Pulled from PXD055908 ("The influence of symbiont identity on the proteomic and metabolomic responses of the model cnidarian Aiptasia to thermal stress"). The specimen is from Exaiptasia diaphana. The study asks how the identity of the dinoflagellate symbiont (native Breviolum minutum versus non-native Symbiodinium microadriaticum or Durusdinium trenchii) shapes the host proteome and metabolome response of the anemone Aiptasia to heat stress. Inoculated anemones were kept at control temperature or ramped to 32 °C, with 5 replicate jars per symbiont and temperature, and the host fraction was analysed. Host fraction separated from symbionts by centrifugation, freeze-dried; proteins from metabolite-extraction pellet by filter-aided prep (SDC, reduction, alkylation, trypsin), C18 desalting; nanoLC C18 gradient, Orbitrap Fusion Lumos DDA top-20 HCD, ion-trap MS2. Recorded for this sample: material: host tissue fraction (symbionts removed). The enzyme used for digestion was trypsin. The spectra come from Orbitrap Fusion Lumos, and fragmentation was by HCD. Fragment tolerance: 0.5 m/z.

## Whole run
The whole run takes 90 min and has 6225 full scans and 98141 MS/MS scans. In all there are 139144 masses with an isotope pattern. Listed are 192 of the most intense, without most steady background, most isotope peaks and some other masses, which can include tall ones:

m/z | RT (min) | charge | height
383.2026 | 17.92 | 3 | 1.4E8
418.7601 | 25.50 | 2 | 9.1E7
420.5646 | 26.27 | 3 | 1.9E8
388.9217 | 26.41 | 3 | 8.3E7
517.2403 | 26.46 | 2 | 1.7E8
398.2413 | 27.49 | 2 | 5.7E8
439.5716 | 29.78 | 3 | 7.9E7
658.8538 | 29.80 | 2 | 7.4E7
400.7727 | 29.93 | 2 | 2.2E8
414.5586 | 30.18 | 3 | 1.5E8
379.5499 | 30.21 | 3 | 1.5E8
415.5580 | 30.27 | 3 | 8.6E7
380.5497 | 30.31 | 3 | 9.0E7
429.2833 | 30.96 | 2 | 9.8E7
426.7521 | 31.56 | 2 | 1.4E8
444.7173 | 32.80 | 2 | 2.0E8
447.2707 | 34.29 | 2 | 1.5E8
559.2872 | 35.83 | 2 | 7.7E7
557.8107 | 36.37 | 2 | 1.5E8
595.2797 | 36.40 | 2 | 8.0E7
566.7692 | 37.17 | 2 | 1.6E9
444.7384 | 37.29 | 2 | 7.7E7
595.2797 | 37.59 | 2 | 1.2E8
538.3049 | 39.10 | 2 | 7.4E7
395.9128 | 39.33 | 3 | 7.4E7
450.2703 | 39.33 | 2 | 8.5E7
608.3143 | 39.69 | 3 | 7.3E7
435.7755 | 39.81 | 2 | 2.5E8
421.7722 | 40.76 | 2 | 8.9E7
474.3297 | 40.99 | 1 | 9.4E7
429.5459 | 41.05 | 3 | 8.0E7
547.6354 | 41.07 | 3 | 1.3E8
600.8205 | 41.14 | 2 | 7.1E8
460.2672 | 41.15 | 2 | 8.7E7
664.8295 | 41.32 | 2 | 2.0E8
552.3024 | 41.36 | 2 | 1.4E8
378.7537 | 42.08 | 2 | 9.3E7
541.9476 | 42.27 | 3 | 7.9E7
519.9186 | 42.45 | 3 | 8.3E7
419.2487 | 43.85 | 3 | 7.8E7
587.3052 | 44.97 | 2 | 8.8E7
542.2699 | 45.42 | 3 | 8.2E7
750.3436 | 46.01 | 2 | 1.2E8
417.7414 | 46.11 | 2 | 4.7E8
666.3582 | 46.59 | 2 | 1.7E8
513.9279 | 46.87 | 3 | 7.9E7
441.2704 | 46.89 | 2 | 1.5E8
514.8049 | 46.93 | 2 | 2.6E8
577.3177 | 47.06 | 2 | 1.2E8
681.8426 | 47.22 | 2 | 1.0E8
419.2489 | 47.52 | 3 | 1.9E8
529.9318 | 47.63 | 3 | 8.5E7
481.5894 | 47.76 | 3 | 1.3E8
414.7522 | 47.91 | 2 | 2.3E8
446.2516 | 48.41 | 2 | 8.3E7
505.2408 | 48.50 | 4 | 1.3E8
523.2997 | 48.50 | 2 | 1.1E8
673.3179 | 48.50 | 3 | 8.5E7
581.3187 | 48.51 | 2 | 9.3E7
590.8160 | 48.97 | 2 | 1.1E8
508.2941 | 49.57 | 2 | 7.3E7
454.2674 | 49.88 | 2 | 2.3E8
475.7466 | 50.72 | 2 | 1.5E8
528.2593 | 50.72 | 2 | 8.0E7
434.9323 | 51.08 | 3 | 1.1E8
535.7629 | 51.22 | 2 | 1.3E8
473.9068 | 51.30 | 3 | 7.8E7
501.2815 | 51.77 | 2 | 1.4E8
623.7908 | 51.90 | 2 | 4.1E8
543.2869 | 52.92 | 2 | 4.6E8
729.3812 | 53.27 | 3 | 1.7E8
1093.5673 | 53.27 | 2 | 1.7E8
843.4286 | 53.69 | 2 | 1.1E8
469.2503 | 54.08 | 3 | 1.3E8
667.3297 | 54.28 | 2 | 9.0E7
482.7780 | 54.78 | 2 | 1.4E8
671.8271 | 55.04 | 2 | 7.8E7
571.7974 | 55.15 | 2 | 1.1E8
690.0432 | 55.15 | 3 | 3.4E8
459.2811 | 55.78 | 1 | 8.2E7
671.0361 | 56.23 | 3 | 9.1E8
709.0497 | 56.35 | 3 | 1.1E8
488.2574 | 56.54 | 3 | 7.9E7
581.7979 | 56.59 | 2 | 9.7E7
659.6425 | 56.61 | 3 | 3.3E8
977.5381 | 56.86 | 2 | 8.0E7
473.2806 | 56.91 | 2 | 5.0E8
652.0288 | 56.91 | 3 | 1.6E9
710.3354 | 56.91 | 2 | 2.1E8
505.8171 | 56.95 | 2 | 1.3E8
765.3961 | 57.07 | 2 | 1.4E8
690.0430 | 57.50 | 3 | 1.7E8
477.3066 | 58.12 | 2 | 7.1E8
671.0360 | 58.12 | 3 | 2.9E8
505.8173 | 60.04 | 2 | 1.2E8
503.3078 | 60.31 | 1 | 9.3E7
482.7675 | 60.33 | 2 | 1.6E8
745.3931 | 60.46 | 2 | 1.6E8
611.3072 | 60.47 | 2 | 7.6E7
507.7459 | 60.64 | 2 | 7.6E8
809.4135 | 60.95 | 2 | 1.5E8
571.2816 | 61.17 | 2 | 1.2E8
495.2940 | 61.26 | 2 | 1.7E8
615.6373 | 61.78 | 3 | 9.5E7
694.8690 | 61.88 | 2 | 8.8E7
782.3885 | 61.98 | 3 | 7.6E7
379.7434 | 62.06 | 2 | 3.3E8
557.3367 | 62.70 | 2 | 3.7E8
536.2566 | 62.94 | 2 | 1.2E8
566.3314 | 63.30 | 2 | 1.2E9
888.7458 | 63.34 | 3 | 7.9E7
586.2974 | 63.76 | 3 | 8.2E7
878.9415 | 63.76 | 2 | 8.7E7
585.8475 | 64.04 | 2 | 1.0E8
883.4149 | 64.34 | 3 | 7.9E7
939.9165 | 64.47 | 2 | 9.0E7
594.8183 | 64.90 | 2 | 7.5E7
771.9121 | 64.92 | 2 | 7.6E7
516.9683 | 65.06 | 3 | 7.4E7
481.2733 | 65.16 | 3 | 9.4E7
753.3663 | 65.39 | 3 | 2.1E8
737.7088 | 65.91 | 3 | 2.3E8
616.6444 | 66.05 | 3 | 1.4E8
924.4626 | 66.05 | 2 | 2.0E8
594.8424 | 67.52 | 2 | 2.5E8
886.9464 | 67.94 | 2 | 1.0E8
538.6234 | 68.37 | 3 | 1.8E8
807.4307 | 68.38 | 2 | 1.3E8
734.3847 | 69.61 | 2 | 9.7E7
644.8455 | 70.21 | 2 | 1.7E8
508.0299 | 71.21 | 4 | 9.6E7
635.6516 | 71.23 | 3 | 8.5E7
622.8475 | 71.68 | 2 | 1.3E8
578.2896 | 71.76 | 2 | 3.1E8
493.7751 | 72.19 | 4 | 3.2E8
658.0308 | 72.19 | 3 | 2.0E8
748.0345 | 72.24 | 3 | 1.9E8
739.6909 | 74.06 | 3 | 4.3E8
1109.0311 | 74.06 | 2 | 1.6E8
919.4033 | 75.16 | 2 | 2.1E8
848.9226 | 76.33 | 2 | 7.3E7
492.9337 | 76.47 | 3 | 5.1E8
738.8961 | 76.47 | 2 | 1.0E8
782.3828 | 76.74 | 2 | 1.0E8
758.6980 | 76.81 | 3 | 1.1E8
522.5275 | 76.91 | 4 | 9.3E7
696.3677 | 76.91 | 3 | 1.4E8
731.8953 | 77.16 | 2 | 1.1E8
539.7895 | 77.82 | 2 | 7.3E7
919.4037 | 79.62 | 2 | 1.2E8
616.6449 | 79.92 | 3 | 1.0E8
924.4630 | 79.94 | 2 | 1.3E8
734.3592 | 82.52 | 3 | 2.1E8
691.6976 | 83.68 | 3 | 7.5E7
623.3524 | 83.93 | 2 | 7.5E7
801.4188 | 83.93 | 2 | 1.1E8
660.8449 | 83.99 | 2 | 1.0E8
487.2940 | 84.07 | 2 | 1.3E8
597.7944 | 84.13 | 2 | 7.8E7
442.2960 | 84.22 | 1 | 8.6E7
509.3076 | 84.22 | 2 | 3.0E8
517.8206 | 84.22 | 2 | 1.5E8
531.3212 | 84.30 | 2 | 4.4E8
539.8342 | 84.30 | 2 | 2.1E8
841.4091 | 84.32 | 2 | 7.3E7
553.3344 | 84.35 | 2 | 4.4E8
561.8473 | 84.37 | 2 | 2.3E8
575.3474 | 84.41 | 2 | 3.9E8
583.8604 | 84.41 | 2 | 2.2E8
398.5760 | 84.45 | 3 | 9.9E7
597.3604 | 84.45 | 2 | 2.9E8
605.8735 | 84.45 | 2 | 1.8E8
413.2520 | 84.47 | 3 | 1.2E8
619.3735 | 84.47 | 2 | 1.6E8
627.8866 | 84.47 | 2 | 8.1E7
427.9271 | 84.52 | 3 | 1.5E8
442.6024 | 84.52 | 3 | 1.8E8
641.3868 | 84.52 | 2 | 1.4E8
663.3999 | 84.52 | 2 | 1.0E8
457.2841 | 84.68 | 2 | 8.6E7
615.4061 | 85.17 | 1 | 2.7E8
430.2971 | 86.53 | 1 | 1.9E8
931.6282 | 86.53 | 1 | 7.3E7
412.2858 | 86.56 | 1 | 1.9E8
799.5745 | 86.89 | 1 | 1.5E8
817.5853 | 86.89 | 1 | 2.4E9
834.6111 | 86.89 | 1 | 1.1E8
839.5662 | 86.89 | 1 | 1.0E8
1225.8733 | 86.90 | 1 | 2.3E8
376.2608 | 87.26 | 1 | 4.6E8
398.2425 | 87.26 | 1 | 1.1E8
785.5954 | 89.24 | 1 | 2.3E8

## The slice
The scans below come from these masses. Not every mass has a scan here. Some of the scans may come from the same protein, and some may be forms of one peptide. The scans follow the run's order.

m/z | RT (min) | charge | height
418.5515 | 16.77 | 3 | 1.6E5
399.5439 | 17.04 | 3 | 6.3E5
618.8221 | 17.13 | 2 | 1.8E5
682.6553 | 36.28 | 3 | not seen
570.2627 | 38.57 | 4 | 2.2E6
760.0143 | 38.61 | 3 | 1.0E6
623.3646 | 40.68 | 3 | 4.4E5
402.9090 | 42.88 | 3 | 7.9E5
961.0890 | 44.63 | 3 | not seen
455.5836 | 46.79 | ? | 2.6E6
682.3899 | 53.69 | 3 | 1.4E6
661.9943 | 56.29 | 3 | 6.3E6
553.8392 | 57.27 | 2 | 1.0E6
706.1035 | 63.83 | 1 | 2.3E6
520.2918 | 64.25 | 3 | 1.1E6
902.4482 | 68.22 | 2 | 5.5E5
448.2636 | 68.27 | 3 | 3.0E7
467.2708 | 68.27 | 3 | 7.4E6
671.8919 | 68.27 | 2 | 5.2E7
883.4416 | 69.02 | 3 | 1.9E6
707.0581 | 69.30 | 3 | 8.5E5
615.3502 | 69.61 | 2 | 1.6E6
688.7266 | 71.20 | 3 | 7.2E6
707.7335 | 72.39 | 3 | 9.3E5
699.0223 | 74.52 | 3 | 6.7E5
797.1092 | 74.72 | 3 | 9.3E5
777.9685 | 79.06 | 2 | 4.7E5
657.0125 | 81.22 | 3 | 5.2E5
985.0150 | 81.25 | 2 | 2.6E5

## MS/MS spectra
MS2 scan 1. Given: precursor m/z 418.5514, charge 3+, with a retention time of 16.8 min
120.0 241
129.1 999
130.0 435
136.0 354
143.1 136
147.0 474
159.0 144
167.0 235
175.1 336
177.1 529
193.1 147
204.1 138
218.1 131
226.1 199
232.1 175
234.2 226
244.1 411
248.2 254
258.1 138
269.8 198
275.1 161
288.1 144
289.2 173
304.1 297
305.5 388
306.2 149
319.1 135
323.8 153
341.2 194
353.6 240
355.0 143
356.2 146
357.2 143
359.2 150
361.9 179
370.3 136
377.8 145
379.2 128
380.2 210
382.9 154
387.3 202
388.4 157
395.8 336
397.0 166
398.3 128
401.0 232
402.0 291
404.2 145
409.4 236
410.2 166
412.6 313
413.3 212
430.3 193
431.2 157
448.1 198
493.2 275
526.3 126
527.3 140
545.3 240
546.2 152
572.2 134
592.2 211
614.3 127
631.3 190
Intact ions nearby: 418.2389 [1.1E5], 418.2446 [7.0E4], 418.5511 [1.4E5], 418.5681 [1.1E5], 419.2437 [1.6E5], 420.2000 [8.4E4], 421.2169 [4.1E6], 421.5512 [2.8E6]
Plausible peptides:
1) GSRH(cam)DVDAALR	45%
2) (cam)-GSRHDVDAALR	20%
3) GSRHD(cam)VDAALR	5%
Localization is not certain.
From: Uncharacterized protein (A0A913YK56), if the peptide is right
Fragment annotation (first sequence):
175.1: y1
288.1: y2
359.2: y3
430.3: y4
545.3: y5
380.2: y7++
305.5: b5++

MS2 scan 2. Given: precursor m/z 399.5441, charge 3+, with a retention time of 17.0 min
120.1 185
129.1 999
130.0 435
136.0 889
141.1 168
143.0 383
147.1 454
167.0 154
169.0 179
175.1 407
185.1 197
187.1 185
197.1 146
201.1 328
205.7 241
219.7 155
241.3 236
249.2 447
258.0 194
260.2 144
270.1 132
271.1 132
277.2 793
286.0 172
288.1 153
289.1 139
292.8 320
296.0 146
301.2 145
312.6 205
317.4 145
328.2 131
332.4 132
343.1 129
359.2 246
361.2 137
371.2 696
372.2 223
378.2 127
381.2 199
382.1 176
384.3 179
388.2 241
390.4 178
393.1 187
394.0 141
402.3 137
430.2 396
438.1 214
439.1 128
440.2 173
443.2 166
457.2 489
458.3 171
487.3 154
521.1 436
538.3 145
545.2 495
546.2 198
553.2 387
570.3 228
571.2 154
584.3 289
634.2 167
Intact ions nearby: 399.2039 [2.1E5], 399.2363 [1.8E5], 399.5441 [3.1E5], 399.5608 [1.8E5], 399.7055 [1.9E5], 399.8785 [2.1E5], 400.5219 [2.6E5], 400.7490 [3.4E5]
Plausible peptides:
1) GSRHDVDAALR	99%
From: Uncharacterized protein (A0A913YK56)
Fragment annotation:
175.1: y1
288.1: y2
359.2: y3
430.2: y4
545.2: y5
570.3: y10++
301.2: b3
438.1: b4
219.7: b4++
553.2: b5
277.2: b5++
384.3: b7++
270.1: y2-H2O
546.2: y5 iso1

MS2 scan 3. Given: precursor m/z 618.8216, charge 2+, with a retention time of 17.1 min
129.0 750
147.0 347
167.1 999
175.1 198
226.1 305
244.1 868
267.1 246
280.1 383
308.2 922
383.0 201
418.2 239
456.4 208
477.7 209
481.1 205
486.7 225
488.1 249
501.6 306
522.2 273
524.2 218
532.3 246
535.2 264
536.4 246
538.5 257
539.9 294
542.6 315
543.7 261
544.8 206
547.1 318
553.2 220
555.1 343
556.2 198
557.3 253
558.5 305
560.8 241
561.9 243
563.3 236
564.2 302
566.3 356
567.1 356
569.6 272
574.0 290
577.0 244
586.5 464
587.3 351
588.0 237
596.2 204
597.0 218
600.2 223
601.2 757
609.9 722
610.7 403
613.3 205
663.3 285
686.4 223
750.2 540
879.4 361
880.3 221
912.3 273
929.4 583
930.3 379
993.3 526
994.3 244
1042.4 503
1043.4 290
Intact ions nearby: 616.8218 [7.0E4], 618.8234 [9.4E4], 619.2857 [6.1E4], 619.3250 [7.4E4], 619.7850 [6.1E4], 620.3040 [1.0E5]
Plausible peptides:
1) H(cam)LQQVTDNPK	85%
From: Uncharacterized protein (A0A913YK56)
Fragment annotation:
147.0: y1
244.1: y2
929.4: y8
1042.4: y9
308.2: b2
564.2: b4
663.3: b5
879.4: b7
993.3: b8
129.0: y1-H2O
226.1: y2-H2O
418.2: b3-H2O
167.1: a1
280.1: a2
609.9: precursor-H2O++
880.3: b7 iso1
930.3: y8 iso1
994.3: b8 iso1
1043.4: y9 iso1

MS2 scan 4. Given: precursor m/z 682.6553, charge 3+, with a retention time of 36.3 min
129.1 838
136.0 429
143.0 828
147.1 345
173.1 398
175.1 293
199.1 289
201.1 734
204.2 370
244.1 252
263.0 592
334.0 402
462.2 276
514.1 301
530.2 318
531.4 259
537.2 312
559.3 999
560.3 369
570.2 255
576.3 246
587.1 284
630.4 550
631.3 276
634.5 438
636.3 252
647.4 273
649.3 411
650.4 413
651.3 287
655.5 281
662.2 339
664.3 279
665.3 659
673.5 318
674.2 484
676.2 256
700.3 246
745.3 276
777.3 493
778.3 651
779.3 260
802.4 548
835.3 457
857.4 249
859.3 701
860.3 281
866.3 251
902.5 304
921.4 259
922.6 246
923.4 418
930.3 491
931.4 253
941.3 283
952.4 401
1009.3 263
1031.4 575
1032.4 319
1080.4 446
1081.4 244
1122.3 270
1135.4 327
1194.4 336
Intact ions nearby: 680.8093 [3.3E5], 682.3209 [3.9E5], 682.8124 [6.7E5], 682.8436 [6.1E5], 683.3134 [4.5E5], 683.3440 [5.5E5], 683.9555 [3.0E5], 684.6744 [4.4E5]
Plausible peptides:
1) AEIEKDFANSYDTNKDGK via the M+1 peak	70%
From: Reticulocalbin-3 (A0A913XAP7), if the peptide is right
Fragment annotation:
147.1: y1
204.2: y2
662.2: y6
777.3: y7
514.1: y9++
866.3: y15++
201.1: b2
921.4: b16++
129.1: y1-H2O
857.4: y15-H2O++
173.1: a2
136.0: Imm-Y

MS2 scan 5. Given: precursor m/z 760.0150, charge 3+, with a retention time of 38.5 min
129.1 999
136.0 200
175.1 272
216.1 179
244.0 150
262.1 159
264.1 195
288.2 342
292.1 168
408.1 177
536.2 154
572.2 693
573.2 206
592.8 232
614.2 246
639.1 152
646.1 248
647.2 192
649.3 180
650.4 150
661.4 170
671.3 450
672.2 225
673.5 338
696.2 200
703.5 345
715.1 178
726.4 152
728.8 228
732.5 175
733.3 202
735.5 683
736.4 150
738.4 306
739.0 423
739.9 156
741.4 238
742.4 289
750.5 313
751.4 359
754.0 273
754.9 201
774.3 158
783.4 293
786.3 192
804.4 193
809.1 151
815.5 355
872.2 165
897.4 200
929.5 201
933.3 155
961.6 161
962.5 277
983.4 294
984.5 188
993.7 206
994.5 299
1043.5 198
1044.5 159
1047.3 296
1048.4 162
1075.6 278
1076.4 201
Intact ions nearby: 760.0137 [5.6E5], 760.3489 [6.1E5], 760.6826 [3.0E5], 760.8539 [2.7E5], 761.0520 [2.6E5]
Plausible peptides:
1) KYEDIC(cam)PSTHNM(ox)DVPNVSR	99%
From: Eukaryotic translation initiation factor 5A (A0A913YV48)
Fragment annotation:
175.1: y1
262.1: y2
572.2: y5
671.3: y6
786.3: y7
933.3: y8
1047.3: y9
592.8: y10++
735.5: y13++
815.5: y14++
872.2: y15++
929.5: y16++
1075.6: y18++
292.1: b2
536.2: b4
649.3: b5
809.1: b6
673.5: b11++
804.4: b13++
244.0: y2-H2O
264.1: a2
754.0: precursor-H2O+++
136.0: Imm-Y
573.2: y5 iso1
672.2: y6 iso1
1048.4: y9 iso1

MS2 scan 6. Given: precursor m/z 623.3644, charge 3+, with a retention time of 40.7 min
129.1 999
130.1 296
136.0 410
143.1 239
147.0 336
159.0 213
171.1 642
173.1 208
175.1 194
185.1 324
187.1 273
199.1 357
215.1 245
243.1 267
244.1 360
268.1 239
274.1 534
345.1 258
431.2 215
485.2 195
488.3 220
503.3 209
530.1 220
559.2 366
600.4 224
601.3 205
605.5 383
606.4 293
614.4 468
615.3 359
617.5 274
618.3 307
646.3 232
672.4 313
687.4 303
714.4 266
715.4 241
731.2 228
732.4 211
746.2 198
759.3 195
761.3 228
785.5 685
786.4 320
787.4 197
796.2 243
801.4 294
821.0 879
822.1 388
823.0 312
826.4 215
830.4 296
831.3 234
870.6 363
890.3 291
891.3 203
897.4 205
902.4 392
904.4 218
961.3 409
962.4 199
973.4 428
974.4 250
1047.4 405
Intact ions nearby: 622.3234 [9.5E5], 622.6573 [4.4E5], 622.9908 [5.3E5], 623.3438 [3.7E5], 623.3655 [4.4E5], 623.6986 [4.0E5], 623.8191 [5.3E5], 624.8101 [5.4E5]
Plausible peptides:
1) KVAPVYAIGVRPNVQEK	98%
From: Uncharacterized protein (A0A913YK56)
Fragment annotation:
147.0: y1
503.3: y4
714.4: y6
687.4: y12++
785.5: y14++
821.0: y15++
129.1: y1-H2O
600.4: y5-NH3
485.2: y8++ or y4-H2O
870.6: y7 or y16++
136.0: Imm-Y

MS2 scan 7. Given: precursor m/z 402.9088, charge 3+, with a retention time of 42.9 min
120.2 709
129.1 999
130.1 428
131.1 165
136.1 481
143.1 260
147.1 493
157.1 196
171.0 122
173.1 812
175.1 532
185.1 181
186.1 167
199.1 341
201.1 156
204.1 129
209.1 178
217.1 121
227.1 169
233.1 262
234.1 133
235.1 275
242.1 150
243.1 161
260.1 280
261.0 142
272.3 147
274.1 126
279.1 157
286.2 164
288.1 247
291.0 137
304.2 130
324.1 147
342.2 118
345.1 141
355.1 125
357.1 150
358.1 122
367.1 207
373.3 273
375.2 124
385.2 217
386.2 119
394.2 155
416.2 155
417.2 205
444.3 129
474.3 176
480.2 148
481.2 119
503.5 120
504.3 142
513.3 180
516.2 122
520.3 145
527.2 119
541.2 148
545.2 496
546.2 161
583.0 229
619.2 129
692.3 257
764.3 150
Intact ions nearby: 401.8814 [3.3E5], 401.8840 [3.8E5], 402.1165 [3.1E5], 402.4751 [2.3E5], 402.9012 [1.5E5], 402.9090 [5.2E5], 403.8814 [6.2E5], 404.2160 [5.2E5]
Plausible peptides: no reliable match

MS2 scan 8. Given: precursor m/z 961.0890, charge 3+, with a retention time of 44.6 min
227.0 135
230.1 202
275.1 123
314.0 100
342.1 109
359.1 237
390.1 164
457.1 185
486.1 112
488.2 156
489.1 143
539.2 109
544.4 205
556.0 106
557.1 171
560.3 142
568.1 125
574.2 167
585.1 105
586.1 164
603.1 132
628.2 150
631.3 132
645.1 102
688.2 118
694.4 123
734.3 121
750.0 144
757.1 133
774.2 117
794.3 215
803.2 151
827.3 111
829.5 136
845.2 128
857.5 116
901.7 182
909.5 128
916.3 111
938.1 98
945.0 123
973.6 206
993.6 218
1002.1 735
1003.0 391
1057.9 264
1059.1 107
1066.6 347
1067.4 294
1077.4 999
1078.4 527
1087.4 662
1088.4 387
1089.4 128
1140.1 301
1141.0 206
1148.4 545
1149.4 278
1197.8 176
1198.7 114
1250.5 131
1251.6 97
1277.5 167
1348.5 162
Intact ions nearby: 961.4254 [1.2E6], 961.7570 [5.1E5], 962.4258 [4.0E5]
Plausible peptides:
1) (ac)-SDNEDFEGGSSGAAQHYPQQC(cam)SALRK	99%
From: Eukaryotic translation initiation factor 5A (A0A913YV48)
Fragment annotation:
574.2: y5
734.3: y6
1087.4: y9
544.4: y9++
1250.5: y10
694.4: y11++
794.3: y13++
829.5: y14++
901.7: y16++
945.0: y17++
973.6: y18++
1002.1: y19++
1066.6: y20++
1140.1: y21++
359.1: b3
488.2: b4
603.1: b5
750.0: b6
227.0: b2-H2O
342.1: b3-NH3
585.1: b5-H2O
586.1: b5-NH3
1197.8: y22++ or b22++
1088.4: y9 iso1
1251.6: y10 iso1

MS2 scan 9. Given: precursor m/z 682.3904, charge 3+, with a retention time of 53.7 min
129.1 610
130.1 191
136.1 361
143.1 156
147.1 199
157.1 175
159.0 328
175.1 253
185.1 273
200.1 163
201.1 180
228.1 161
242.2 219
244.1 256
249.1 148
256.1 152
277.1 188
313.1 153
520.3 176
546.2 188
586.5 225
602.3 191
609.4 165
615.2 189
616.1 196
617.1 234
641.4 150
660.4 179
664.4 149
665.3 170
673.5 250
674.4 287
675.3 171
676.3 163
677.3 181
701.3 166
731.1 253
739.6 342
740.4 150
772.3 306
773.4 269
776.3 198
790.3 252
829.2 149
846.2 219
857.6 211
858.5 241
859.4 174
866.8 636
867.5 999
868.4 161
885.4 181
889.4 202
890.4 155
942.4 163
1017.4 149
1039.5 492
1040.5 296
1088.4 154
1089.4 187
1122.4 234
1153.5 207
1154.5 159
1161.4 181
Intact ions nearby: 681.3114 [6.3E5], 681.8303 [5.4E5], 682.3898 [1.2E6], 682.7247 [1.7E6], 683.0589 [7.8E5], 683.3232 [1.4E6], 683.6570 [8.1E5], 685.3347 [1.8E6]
Plausible peptides:
1) LAQPGTPVKNPGLGLQAVER	99%
From: Uncharacterized protein (A0A913YK56)
Fragment annotation:
175.1: y1
602.3: y5
772.3: y7
885.4: y8
942.4: y9
1039.5: y10
520.3: y10++
1153.5: y11
641.4: y12++
739.6: y14++
546.2: y16+++
866.8: y17++
185.1: b2
313.1: b3
665.3: b7
157.1: a2 or y1-H2O
1040.5: y10 iso1
1154.5: y11 iso1

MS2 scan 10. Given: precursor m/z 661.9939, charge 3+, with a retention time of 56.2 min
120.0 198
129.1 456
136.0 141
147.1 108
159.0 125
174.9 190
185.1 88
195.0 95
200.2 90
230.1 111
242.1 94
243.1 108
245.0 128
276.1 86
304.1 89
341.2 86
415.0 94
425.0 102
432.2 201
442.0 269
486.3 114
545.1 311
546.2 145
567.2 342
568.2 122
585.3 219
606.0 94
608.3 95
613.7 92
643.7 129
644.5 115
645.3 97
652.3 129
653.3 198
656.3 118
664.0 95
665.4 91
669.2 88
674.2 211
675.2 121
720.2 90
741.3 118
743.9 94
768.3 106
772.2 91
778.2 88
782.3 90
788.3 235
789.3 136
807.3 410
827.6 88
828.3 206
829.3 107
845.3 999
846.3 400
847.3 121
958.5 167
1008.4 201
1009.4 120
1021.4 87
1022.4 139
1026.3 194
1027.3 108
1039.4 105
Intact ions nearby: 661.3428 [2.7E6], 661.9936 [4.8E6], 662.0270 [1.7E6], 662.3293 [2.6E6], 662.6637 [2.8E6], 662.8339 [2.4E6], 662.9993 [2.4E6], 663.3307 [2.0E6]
Plausible peptides:
1) EDLKVPDNDLGNEIQER	99%
From: Eukaryotic translation initiation factor 5A (A0A913YV48)
Fragment annotation:
174.9: y1
304.1: y2
432.2: y3
545.1: y4
674.2: y5
788.3: y6
845.3: y7
958.5: y8
245.0: b2
486.3: b4
1026.3: b9
720.2: b13++
828.3: y7-NH3
567.2: b5-H2O
585.3: b5 or y10-H2O++
546.2: y4 iso1
568.2: b5-H2O iso1
675.2: y5 iso1
789.3: y6 iso1
829.3: y7-NH3 iso1
846.3: y7 iso1
1027.3: b9 iso1

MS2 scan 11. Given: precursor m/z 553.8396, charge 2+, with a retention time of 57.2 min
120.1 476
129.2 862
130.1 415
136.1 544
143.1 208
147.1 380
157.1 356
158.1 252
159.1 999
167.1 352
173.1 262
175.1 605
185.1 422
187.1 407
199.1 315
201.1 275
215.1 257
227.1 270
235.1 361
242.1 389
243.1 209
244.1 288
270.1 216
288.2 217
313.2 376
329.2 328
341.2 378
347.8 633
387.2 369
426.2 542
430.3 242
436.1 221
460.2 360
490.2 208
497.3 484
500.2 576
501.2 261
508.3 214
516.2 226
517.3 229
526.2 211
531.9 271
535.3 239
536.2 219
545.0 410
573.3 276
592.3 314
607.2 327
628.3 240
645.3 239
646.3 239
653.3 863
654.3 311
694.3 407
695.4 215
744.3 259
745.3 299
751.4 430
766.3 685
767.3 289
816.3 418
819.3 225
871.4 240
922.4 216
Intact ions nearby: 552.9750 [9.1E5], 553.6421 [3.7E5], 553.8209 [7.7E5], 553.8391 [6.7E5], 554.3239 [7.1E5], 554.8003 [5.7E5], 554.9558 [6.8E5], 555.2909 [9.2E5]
Plausible peptides:
1) ALGVLGVAPPGR	99%
From: Uncharacterized protein (A0A913YK56)
Fragment annotation:
175.1: y1
329.2: y3
426.2: y4
497.3: y5
653.3: y7
766.3: y8
922.4: y10
185.1: b2
242.1: b3
341.2: b4
215.1: y2-NH3
167.1: b2-H2O
157.1: a2
313.2: a4
545.0: precursor-H2O++
654.3: y7 iso1
767.3: y8 iso1

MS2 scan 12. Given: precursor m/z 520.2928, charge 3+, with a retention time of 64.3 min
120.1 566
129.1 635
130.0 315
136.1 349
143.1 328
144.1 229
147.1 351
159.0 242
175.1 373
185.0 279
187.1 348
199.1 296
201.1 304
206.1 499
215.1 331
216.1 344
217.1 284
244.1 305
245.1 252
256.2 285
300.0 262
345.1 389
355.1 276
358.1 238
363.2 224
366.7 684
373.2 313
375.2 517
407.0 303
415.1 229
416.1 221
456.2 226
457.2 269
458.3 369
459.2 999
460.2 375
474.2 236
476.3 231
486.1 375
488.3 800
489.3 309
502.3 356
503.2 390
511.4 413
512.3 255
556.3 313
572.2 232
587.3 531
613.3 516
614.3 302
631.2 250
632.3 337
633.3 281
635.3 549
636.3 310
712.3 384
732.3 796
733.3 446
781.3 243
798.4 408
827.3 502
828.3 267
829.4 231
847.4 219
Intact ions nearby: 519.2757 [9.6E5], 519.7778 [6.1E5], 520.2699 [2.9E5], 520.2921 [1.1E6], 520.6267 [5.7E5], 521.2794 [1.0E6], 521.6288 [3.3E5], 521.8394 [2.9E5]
Plausible peptides:
1) KNDVVGVDPFLISR	99%
From: Xaa-Pro aminopeptidase 1 (A0A913XIA0)
Fragment annotation:
175.1: y1
375.2: y3
488.3: y4
635.3: y5
732.3: y6
847.4: y7
474.2: y8++
502.3: y9++
358.1: b3
457.2: b4
556.3: b5
613.3: b6
712.3: b7
827.3: b8
415.1: y7-H2O++
215.1: a2
120.1: Imm-F
489.3: y4 iso1
733.3: y6 iso1
828.3: b8 iso1

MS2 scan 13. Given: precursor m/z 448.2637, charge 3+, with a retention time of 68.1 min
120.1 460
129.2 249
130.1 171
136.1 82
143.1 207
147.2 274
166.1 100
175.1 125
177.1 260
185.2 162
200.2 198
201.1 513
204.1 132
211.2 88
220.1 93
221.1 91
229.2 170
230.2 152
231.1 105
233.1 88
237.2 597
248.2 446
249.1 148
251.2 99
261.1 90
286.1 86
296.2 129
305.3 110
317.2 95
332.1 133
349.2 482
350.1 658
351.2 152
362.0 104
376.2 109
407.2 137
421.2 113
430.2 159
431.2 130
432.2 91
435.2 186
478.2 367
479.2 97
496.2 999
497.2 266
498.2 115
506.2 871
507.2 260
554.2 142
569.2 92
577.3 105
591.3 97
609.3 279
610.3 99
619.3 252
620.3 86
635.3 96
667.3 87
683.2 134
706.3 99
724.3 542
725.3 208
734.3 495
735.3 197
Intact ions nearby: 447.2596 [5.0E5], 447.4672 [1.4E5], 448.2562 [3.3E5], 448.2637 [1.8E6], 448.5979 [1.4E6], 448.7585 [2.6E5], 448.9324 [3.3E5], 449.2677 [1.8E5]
Plausible peptides:
1) VHLVGIDIFTTK	99%
From: Eukaryotic translation initiation factor 5A (A0A913YV48)
Fragment annotation:
147.2: y1
248.2: y2
349.2: y3
496.2: y4
609.3: y5
724.3: y6
237.2: b2
350.1: b3
506.2: b5
619.3: b6
734.3: b7
332.1: b3-H2O or y3-NH3
120.1: Imm-F
351.2: b3 iso1
507.2: b5 iso1
610.3: y5 iso1
620.3: b6 iso1
725.3: y6 iso1
735.3: b7 iso1

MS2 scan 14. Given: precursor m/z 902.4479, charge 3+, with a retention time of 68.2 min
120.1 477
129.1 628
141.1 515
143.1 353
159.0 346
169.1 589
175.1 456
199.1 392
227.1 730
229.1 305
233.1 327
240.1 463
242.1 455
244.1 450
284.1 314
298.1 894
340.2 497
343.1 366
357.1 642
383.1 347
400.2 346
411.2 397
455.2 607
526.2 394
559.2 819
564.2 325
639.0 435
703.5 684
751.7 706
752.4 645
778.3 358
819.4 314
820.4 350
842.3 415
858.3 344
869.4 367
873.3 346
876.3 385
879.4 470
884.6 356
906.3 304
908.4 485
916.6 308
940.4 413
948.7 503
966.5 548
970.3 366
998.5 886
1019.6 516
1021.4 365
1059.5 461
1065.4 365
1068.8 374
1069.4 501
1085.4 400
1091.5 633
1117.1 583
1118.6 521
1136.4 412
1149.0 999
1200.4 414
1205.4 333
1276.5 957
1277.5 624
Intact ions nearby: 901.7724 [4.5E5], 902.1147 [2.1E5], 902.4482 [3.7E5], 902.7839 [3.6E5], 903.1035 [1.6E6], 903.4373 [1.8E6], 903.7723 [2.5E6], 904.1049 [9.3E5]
Plausible peptides:
1) LQDLVVNEVDTNKDGFVTE(cam)DEIR	10%
2) LQDLVVNEVDTNKDGFVTED(cam)EIR	10%
3) LQDLVVNE(cam)VDTNKDGFVTEDEIR	10%
Localization is not certain.
From: Reticulocalbin-3 (A0A913XAP7), if the peptide is right
Fragment annotation (first sequence):
175.1: y1
819.4: y6
1065.4: y8
1019.6: y17++
1069.4: y18++
1118.6: y19++
242.1: b2
357.1: b3
120.1: Imm-F

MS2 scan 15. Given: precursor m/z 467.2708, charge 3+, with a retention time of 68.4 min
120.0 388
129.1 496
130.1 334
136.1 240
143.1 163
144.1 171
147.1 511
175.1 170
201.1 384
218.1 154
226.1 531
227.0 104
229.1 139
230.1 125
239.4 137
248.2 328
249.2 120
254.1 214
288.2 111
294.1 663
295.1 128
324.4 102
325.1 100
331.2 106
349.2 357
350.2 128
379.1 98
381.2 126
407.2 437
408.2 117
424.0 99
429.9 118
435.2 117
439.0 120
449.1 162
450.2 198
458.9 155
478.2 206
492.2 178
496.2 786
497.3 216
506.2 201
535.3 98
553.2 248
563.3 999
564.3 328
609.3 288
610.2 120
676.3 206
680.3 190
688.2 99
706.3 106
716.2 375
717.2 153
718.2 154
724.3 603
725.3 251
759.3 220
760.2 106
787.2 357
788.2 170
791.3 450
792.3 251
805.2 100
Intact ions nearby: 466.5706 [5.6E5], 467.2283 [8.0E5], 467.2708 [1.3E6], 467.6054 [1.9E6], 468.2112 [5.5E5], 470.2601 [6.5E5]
Plausible peptides:
1) VH(cam)LVGIDIFTTK	40%
2) (cam)-VHLVGIDIFTTK	30%
Localization is not certain.
From: Eukaryotic translation initiation factor 5A (A0A913YV48), if the peptide is right
Fragment annotation (first sequence):
147.1: y1
248.2: y2
349.2: y3
175.1: y3++
496.2: y4
609.3: y5
724.3: y6
294.1: b2
407.2: b3
506.2: b4
563.3: b5
676.3: b6
791.3: b7
129.1: y1-H2O
535.3: a5
120.0: Imm-F
408.2: b3 iso1
564.3: b5 iso1
610.2: y5 iso1
725.3: y6 iso1
792.3: b7 iso1

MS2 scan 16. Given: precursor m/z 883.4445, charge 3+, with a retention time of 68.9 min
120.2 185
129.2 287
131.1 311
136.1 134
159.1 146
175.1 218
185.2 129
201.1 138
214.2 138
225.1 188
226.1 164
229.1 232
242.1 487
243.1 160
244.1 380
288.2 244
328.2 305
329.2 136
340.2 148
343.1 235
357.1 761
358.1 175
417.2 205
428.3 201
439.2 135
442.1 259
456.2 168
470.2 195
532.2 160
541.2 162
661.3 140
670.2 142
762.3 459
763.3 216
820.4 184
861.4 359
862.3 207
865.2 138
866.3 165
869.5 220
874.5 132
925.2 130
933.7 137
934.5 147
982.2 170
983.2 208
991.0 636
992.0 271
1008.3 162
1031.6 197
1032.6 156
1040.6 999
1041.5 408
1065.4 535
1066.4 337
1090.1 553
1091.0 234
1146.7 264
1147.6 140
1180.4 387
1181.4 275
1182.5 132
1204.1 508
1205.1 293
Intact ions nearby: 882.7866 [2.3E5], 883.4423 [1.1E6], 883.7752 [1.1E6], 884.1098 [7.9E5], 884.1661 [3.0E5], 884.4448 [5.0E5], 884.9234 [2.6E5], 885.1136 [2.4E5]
Plausible peptides:
1) LQDLVVNEVDTNKDGFVTEDEIR	99%
From: Reticulocalbin-3 (A0A913XAP7)
Fragment annotation:
175.1: y1
288.2: y2
417.2: y3
532.2: y4
661.3: y5
762.3: y6
861.4: y7
1008.3: y8
1065.4: y9
1180.4: y10
869.5: y15++
991.0: y17++
1040.6: y18++
1090.1: y19++
1146.7: y20++
1204.1: y21++
242.1: b2
357.1: b3
470.2: b4
1031.6: y18-H2O++
225.1: b2-NH3
340.2: b3-NH3
214.2: a2
120.2: Imm-F
358.1: b3 iso1
763.3: y6 iso1
862.3: y7 iso1
1066.4: y9 iso1
1181.4: y10 iso1

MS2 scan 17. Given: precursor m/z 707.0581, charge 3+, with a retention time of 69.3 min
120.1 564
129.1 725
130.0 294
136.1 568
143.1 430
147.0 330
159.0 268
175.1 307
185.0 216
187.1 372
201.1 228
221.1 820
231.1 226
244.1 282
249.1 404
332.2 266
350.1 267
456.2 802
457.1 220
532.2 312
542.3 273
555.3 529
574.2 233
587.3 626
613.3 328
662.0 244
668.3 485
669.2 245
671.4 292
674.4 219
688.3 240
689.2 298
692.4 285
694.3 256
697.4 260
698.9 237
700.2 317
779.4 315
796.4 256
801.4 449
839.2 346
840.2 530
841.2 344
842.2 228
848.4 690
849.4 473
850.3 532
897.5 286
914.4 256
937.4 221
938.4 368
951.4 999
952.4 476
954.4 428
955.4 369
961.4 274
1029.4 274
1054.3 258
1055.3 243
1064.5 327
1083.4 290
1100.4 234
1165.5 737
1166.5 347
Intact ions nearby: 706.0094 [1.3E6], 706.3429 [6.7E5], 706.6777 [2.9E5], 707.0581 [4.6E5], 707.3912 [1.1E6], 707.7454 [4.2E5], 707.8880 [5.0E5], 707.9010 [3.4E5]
Plausible peptides:
1) AFKPNTYETLGTQLVPLAR	99%
From: Uncharacterized protein (A0A913YK56)
Fragment annotation:
175.1: y1
456.2: y4
555.3: y5
668.3: y6
796.4: y7
897.5: y8
954.4: y9
1165.5: b10
201.1: b2-H2O
574.2: b10-H2O++
937.4: b17++ or y9-NH3
951.4: b8 or y17++
120.1: Imm-F
136.1: Imm-Y
457.1: y4 iso1
669.2: y6 iso1
1166.5: b10 iso1

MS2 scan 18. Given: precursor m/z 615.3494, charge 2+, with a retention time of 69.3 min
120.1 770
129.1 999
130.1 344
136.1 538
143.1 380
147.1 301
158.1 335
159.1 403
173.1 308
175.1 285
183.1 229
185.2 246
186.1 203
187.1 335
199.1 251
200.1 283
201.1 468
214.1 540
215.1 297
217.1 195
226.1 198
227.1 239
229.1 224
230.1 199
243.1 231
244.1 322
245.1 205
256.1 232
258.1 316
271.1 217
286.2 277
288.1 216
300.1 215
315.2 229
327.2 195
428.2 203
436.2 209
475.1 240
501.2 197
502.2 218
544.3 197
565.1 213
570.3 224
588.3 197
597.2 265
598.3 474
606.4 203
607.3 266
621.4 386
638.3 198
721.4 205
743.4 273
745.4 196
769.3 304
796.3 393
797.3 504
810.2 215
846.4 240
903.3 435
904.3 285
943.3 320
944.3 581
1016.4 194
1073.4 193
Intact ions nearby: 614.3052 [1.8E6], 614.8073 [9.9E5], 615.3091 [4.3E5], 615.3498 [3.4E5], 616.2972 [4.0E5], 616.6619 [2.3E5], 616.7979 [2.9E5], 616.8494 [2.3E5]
Plausible peptides:
1) AAD(cam)IGFLIGAPK	65%
From: Uncharacterized protein (A0A913YK56), if the peptide is right
Fragment annotation:
147.1: y1
244.1: y2
598.3: y6
544.3: y10++
143.1: b2
428.2: b4
129.1: y1-H2O
226.1: y2-H2O
227.1: y2-NH3
315.2: y3 or b3
745.4: b7 or y7
606.4: precursor-H2O++
120.1: Imm-F

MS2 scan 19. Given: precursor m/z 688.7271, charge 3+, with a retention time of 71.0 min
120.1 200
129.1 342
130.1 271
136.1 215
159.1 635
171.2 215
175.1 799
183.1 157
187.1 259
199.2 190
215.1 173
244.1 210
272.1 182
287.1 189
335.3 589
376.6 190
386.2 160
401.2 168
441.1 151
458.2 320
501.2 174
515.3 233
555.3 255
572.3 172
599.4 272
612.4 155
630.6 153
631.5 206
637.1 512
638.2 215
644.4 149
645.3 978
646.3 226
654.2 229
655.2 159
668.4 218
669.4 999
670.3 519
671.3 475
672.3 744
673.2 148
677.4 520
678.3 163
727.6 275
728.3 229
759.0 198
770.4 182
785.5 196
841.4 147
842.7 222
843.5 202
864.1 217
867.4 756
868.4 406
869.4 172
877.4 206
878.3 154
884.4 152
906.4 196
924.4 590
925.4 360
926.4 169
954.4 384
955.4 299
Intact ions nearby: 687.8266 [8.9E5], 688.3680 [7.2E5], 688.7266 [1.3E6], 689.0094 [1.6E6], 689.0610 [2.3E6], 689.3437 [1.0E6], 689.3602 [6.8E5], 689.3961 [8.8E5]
Plausible peptides:
1) KDVLVITGGAWGPTPAAAALR	99%
From: Uncharacterized protein (A0A913YK56)
Fragment annotation:
175.1: y1
501.2: y5
572.3: y6
669.4: y7
770.4: y8
867.4: y9
924.4: y10
244.1: b2
555.3: b5
668.4: b6
954.4: b10
599.4: b12++
906.4: y10-H2O
159.1: Imm-W
670.3: y7 iso1
868.4: y9 iso1
925.4: y10 iso1
955.4: b10 iso1

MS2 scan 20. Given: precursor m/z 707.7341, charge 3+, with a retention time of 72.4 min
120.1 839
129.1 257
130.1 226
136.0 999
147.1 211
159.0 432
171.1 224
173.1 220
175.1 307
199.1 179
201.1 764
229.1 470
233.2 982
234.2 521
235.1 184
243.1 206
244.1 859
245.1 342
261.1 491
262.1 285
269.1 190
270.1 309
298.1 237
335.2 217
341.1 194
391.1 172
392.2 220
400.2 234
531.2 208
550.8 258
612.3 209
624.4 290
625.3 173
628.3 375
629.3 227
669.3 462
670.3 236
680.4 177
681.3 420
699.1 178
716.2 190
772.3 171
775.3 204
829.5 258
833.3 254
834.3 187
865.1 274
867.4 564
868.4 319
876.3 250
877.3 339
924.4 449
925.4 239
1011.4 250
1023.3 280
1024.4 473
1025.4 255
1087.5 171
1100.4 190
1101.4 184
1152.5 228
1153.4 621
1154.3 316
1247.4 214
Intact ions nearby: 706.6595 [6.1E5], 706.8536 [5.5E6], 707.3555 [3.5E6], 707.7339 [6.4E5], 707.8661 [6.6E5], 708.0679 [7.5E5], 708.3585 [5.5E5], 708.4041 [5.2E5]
Plausible peptides:
1) KD(cam)VLVITGGAWGPTPAAAALR	30%
From: Uncharacterized protein (A0A913YK56), if the peptide is right
Fragment annotation:
175.1: y1
669.3: y7
335.2: y7++
867.4: y9
924.4: y10
699.1: y15++
400.2: b3
612.3: b5
1011.4: b10
628.3: b12++
775.3: b15++
270.1: y2-H2O
341.1: y3-H2O
159.0: Imm-W
670.3: y7 iso1
868.4: y9 iso1
925.4: y10 iso1

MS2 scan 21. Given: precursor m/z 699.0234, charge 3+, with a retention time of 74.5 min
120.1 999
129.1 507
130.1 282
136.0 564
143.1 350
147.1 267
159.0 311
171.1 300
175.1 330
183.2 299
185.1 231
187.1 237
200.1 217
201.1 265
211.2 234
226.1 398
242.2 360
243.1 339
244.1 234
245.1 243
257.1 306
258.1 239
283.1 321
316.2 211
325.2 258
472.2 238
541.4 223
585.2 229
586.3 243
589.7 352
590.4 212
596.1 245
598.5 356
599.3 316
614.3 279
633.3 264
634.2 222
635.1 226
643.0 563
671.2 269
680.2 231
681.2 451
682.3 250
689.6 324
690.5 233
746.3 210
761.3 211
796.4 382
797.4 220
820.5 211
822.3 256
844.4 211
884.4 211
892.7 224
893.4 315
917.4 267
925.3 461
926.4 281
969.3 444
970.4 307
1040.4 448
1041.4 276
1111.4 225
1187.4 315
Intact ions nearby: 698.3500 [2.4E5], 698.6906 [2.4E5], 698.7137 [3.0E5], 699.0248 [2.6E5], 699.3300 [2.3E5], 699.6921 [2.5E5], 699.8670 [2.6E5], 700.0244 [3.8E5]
Plausible peptides:
1) VAAFPQVFGPGVEYNAETAK	90%
From: Uncharacterized protein (A0A913YK56)
Fragment annotation:
147.1: y1
633.3: y6
796.4: y7
925.3: y8
541.4: y10++
589.7: y11++
171.1: b2
242.2: b3
614.3: b6
917.4: b9
129.1: y1-H2O
200.1: y2-H2O
201.1: y2-NH3
143.1: a2
586.3: a6 or b12++
120.1: Imm-F
136.0: Imm-Y
797.4: y7 iso1
926.4: y8 iso1

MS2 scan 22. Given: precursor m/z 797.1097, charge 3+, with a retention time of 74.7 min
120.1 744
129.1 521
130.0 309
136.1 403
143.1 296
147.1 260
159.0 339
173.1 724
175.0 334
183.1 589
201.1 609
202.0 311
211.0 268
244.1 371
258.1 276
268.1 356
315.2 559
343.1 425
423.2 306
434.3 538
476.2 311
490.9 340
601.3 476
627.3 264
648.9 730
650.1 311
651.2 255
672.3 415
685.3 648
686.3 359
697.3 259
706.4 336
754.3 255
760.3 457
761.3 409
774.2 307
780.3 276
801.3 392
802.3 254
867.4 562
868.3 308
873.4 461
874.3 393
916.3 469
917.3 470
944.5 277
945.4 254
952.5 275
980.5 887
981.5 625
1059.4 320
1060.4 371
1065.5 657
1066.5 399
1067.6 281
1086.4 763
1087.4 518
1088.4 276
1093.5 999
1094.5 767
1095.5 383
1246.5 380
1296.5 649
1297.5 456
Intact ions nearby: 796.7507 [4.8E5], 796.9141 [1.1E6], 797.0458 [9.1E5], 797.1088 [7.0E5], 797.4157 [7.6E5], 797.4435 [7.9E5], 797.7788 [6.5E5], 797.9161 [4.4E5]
Plausible peptides:
1) ITGRPENVLIPIGIDEAPSLER	99%
From: Uncharacterized protein (A0A913YK56)
Fragment annotation:
175.0: y1
601.3: y5
672.3: y6
801.3: y7
916.3: y8
1086.4: y10
1296.5: y12
648.9: y12++
1059.4: y19++
867.4: b8
434.3: b8++
980.5: b9
490.9: b9++
1093.5: b10
244.1: a3
952.5: a9
802.3: y7 iso1
868.3: b8 iso1
1087.4: y10 iso1
1094.5: b10 iso1
1297.5: y12 iso1

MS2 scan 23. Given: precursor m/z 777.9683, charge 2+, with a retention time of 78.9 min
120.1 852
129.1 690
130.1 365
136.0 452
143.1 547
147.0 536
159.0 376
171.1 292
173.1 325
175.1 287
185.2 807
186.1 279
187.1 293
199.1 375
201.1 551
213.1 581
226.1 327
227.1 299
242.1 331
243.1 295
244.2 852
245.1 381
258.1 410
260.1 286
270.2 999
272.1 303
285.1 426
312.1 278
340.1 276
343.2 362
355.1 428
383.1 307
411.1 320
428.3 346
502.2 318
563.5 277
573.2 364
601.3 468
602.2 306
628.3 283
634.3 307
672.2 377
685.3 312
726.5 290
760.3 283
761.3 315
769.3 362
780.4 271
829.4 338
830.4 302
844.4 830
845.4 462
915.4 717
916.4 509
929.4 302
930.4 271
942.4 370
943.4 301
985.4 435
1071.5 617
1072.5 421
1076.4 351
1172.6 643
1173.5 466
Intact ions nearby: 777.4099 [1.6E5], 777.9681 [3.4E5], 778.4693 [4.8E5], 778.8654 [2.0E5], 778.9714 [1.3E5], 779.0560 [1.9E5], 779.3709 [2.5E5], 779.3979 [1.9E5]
Plausible peptides:
1) VLGLTGVAPIGAYVPK	99%
From: Uncharacterized protein (A0A913YK56)
Fragment annotation:
147.0: y1
244.2: y2
343.2: y3
634.3: y6
844.4: y8
915.4: y9
1071.5: y11
1172.6: y12
213.1: b2
270.2: b3
383.1: b4
226.1: y2-H2O
185.2: a2
242.1: a3
780.4: a9
769.3: precursor-H2O++
136.0: Imm-Y
845.4: y8 iso1
916.4: y9 iso1
1072.5: y11 iso1
1173.5: y12 iso1

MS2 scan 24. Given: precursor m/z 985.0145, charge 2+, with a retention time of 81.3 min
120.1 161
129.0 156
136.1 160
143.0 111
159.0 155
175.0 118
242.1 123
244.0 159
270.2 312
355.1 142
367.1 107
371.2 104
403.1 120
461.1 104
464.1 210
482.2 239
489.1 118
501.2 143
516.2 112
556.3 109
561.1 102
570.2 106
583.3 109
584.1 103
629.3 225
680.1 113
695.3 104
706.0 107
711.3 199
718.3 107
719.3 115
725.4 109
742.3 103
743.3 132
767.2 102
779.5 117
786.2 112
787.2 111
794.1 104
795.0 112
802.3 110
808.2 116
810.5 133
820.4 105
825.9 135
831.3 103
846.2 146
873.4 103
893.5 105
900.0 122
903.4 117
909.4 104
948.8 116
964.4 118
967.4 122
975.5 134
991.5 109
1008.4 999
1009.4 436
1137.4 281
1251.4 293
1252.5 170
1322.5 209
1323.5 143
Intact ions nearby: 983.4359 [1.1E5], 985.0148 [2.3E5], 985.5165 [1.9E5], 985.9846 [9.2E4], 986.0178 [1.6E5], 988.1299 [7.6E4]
Plausible peptides:
1) VGLITYANEPTVQFNFR	99%
From: Uncharacterized protein (A0A913YK56)
Fragment annotation:
175.0: y1
583.3: y4
711.3: y5
810.5: y6
1008.4: y8
1137.4: y9
1251.4: y10
1322.5: y11
743.3: y12++
270.2: b3
718.3: b7
991.5: y8-NH3
629.3: b6-H2O
129.0: a2
242.1: a3
355.1: a4
120.1: Imm-F
136.1: Imm-Y
1009.4: y8 iso1
1252.5: y10 iso1
1323.5: y11 iso1

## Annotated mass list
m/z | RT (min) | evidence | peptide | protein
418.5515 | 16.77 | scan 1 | GSRH(cam)DVDAALR (only a guess) | Uncharacterized protein (A0A913YK56), if the peptide is right
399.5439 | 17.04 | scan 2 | GSRHDVDAALR | Uncharacterized protein (A0A913YK56)
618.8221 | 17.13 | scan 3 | H(cam)LQQVTDNPK | Uncharacterized protein (A0A913YK56)
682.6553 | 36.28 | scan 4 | AEIEKDFANSYDTNKDGK via the M+1 peak (uncertain) | Reticulocalbin-3 (A0A913XAP7), if the peptide is right
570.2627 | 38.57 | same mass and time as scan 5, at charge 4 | KYEDIC(cam)PSTHNM(ox)DVPNVSR | Eukaryotic translation initiation factor 5A (A0A913YV48)
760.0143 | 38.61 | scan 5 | KYEDIC(cam)PSTHNM(ox)DVPNVSR | Eukaryotic translation initiation factor 5A (A0A913YV48)
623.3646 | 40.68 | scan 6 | KVAPVYAIGVRPNVQEK | Uncharacterized protein (A0A913YK56)
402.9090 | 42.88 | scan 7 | unlabelled | -
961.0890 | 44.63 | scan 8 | (ac)-SDNEDFEGGSSGAAQHYPQQC(cam)SALRK | Eukaryotic translation initiation factor 5A (A0A913YV48)
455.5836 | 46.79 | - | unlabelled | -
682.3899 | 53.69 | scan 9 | LAQPGTPVKNPGLGLQAVER | Uncharacterized protein (A0A913YK56)
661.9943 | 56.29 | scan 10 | EDLKVPDNDLGNEIQER | Eukaryotic translation initiation factor 5A (A0A913YV48)
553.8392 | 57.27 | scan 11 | ALGVLGVAPPGR | Uncharacterized protein (A0A913YK56)
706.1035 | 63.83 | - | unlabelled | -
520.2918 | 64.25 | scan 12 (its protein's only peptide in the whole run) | KNDVVGVDPFLISR | Xaa-Pro aminopeptidase 1 (A0A913XIA0) (rests on one peptide)
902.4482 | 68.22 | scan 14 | LQDLVVNEVDTNKDGFVTE(cam)DEIR (only a guess) | Reticulocalbin-3 (A0A913XAP7), if the peptide is right
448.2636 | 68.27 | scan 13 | VHLVGIDIFTTK | Eukaryotic translation initiation factor 5A (A0A913YV48)
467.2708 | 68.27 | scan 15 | VH(cam)LVGIDIFTTK (only a guess) | Eukaryotic translation initiation factor 5A (A0A913YV48), if the peptide is right
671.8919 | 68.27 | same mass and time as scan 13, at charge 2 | VHLVGIDIFTTK | Eukaryotic translation initiation factor 5A (A0A913YV48)
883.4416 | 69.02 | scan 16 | LQDLVVNEVDTNKDGFVTEDEIR | Reticulocalbin-3 (A0A913XAP7)
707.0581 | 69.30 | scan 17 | AFKPNTYETLGTQLVPLAR | Uncharacterized protein (A0A913YK56)
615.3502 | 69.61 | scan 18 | AAD(cam)IGFLIGAPK (uncertain) | Uncharacterized protein (A0A913YK56), if the peptide is right
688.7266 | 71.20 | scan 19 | KDVLVITGGAWGPTPAAAALR | Uncharacterized protein (A0A913YK56)
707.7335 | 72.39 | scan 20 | KD(cam)VLVITGGAWGPTPAAAALR (only a guess) | Uncharacterized protein (A0A913YK56), if the peptide is right
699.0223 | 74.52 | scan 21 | VAAFPQVFGPGVEYNAETAK | Uncharacterized protein (A0A913YK56)
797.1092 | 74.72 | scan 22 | ITGRPENVLIPIGIDEAPSLER | Uncharacterized protein (A0A913YK56)
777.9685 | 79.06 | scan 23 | VLGLTGVAPIGAYVPK | Uncharacterized protein (A0A913YK56)
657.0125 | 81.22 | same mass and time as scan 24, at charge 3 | VGLITYANEPTVQFNFR | Uncharacterized protein (A0A913YK56)
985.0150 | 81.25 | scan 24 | VGLITYANEPTVQFNFR | Uncharacterized protein (A0A913YK56)

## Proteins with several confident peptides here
- Scans 2, 3, 6, 9, 11, 17, 19, 21, 22, 23 and 24: 11 peptides of Uncharacterized protein (A0A913YK56). These scans cover residues 2244-2259, 2388-2407, 4370-4381, 6836-6852, 7148-7169, 7629-7648, 8129-8147, 8250-8260 and 8279-8326 of its 11210 residues. Scans 1, 18 and 20 may belong here too.
- Scans 5, 8, 10 and 13: 4 peptides of Eukaryotic translation initiation factor 5A (A0A913YV48). These scans cover residues 2-27, 56-86 and 110-126 of its 155 residues. Scan 15 may belong here too.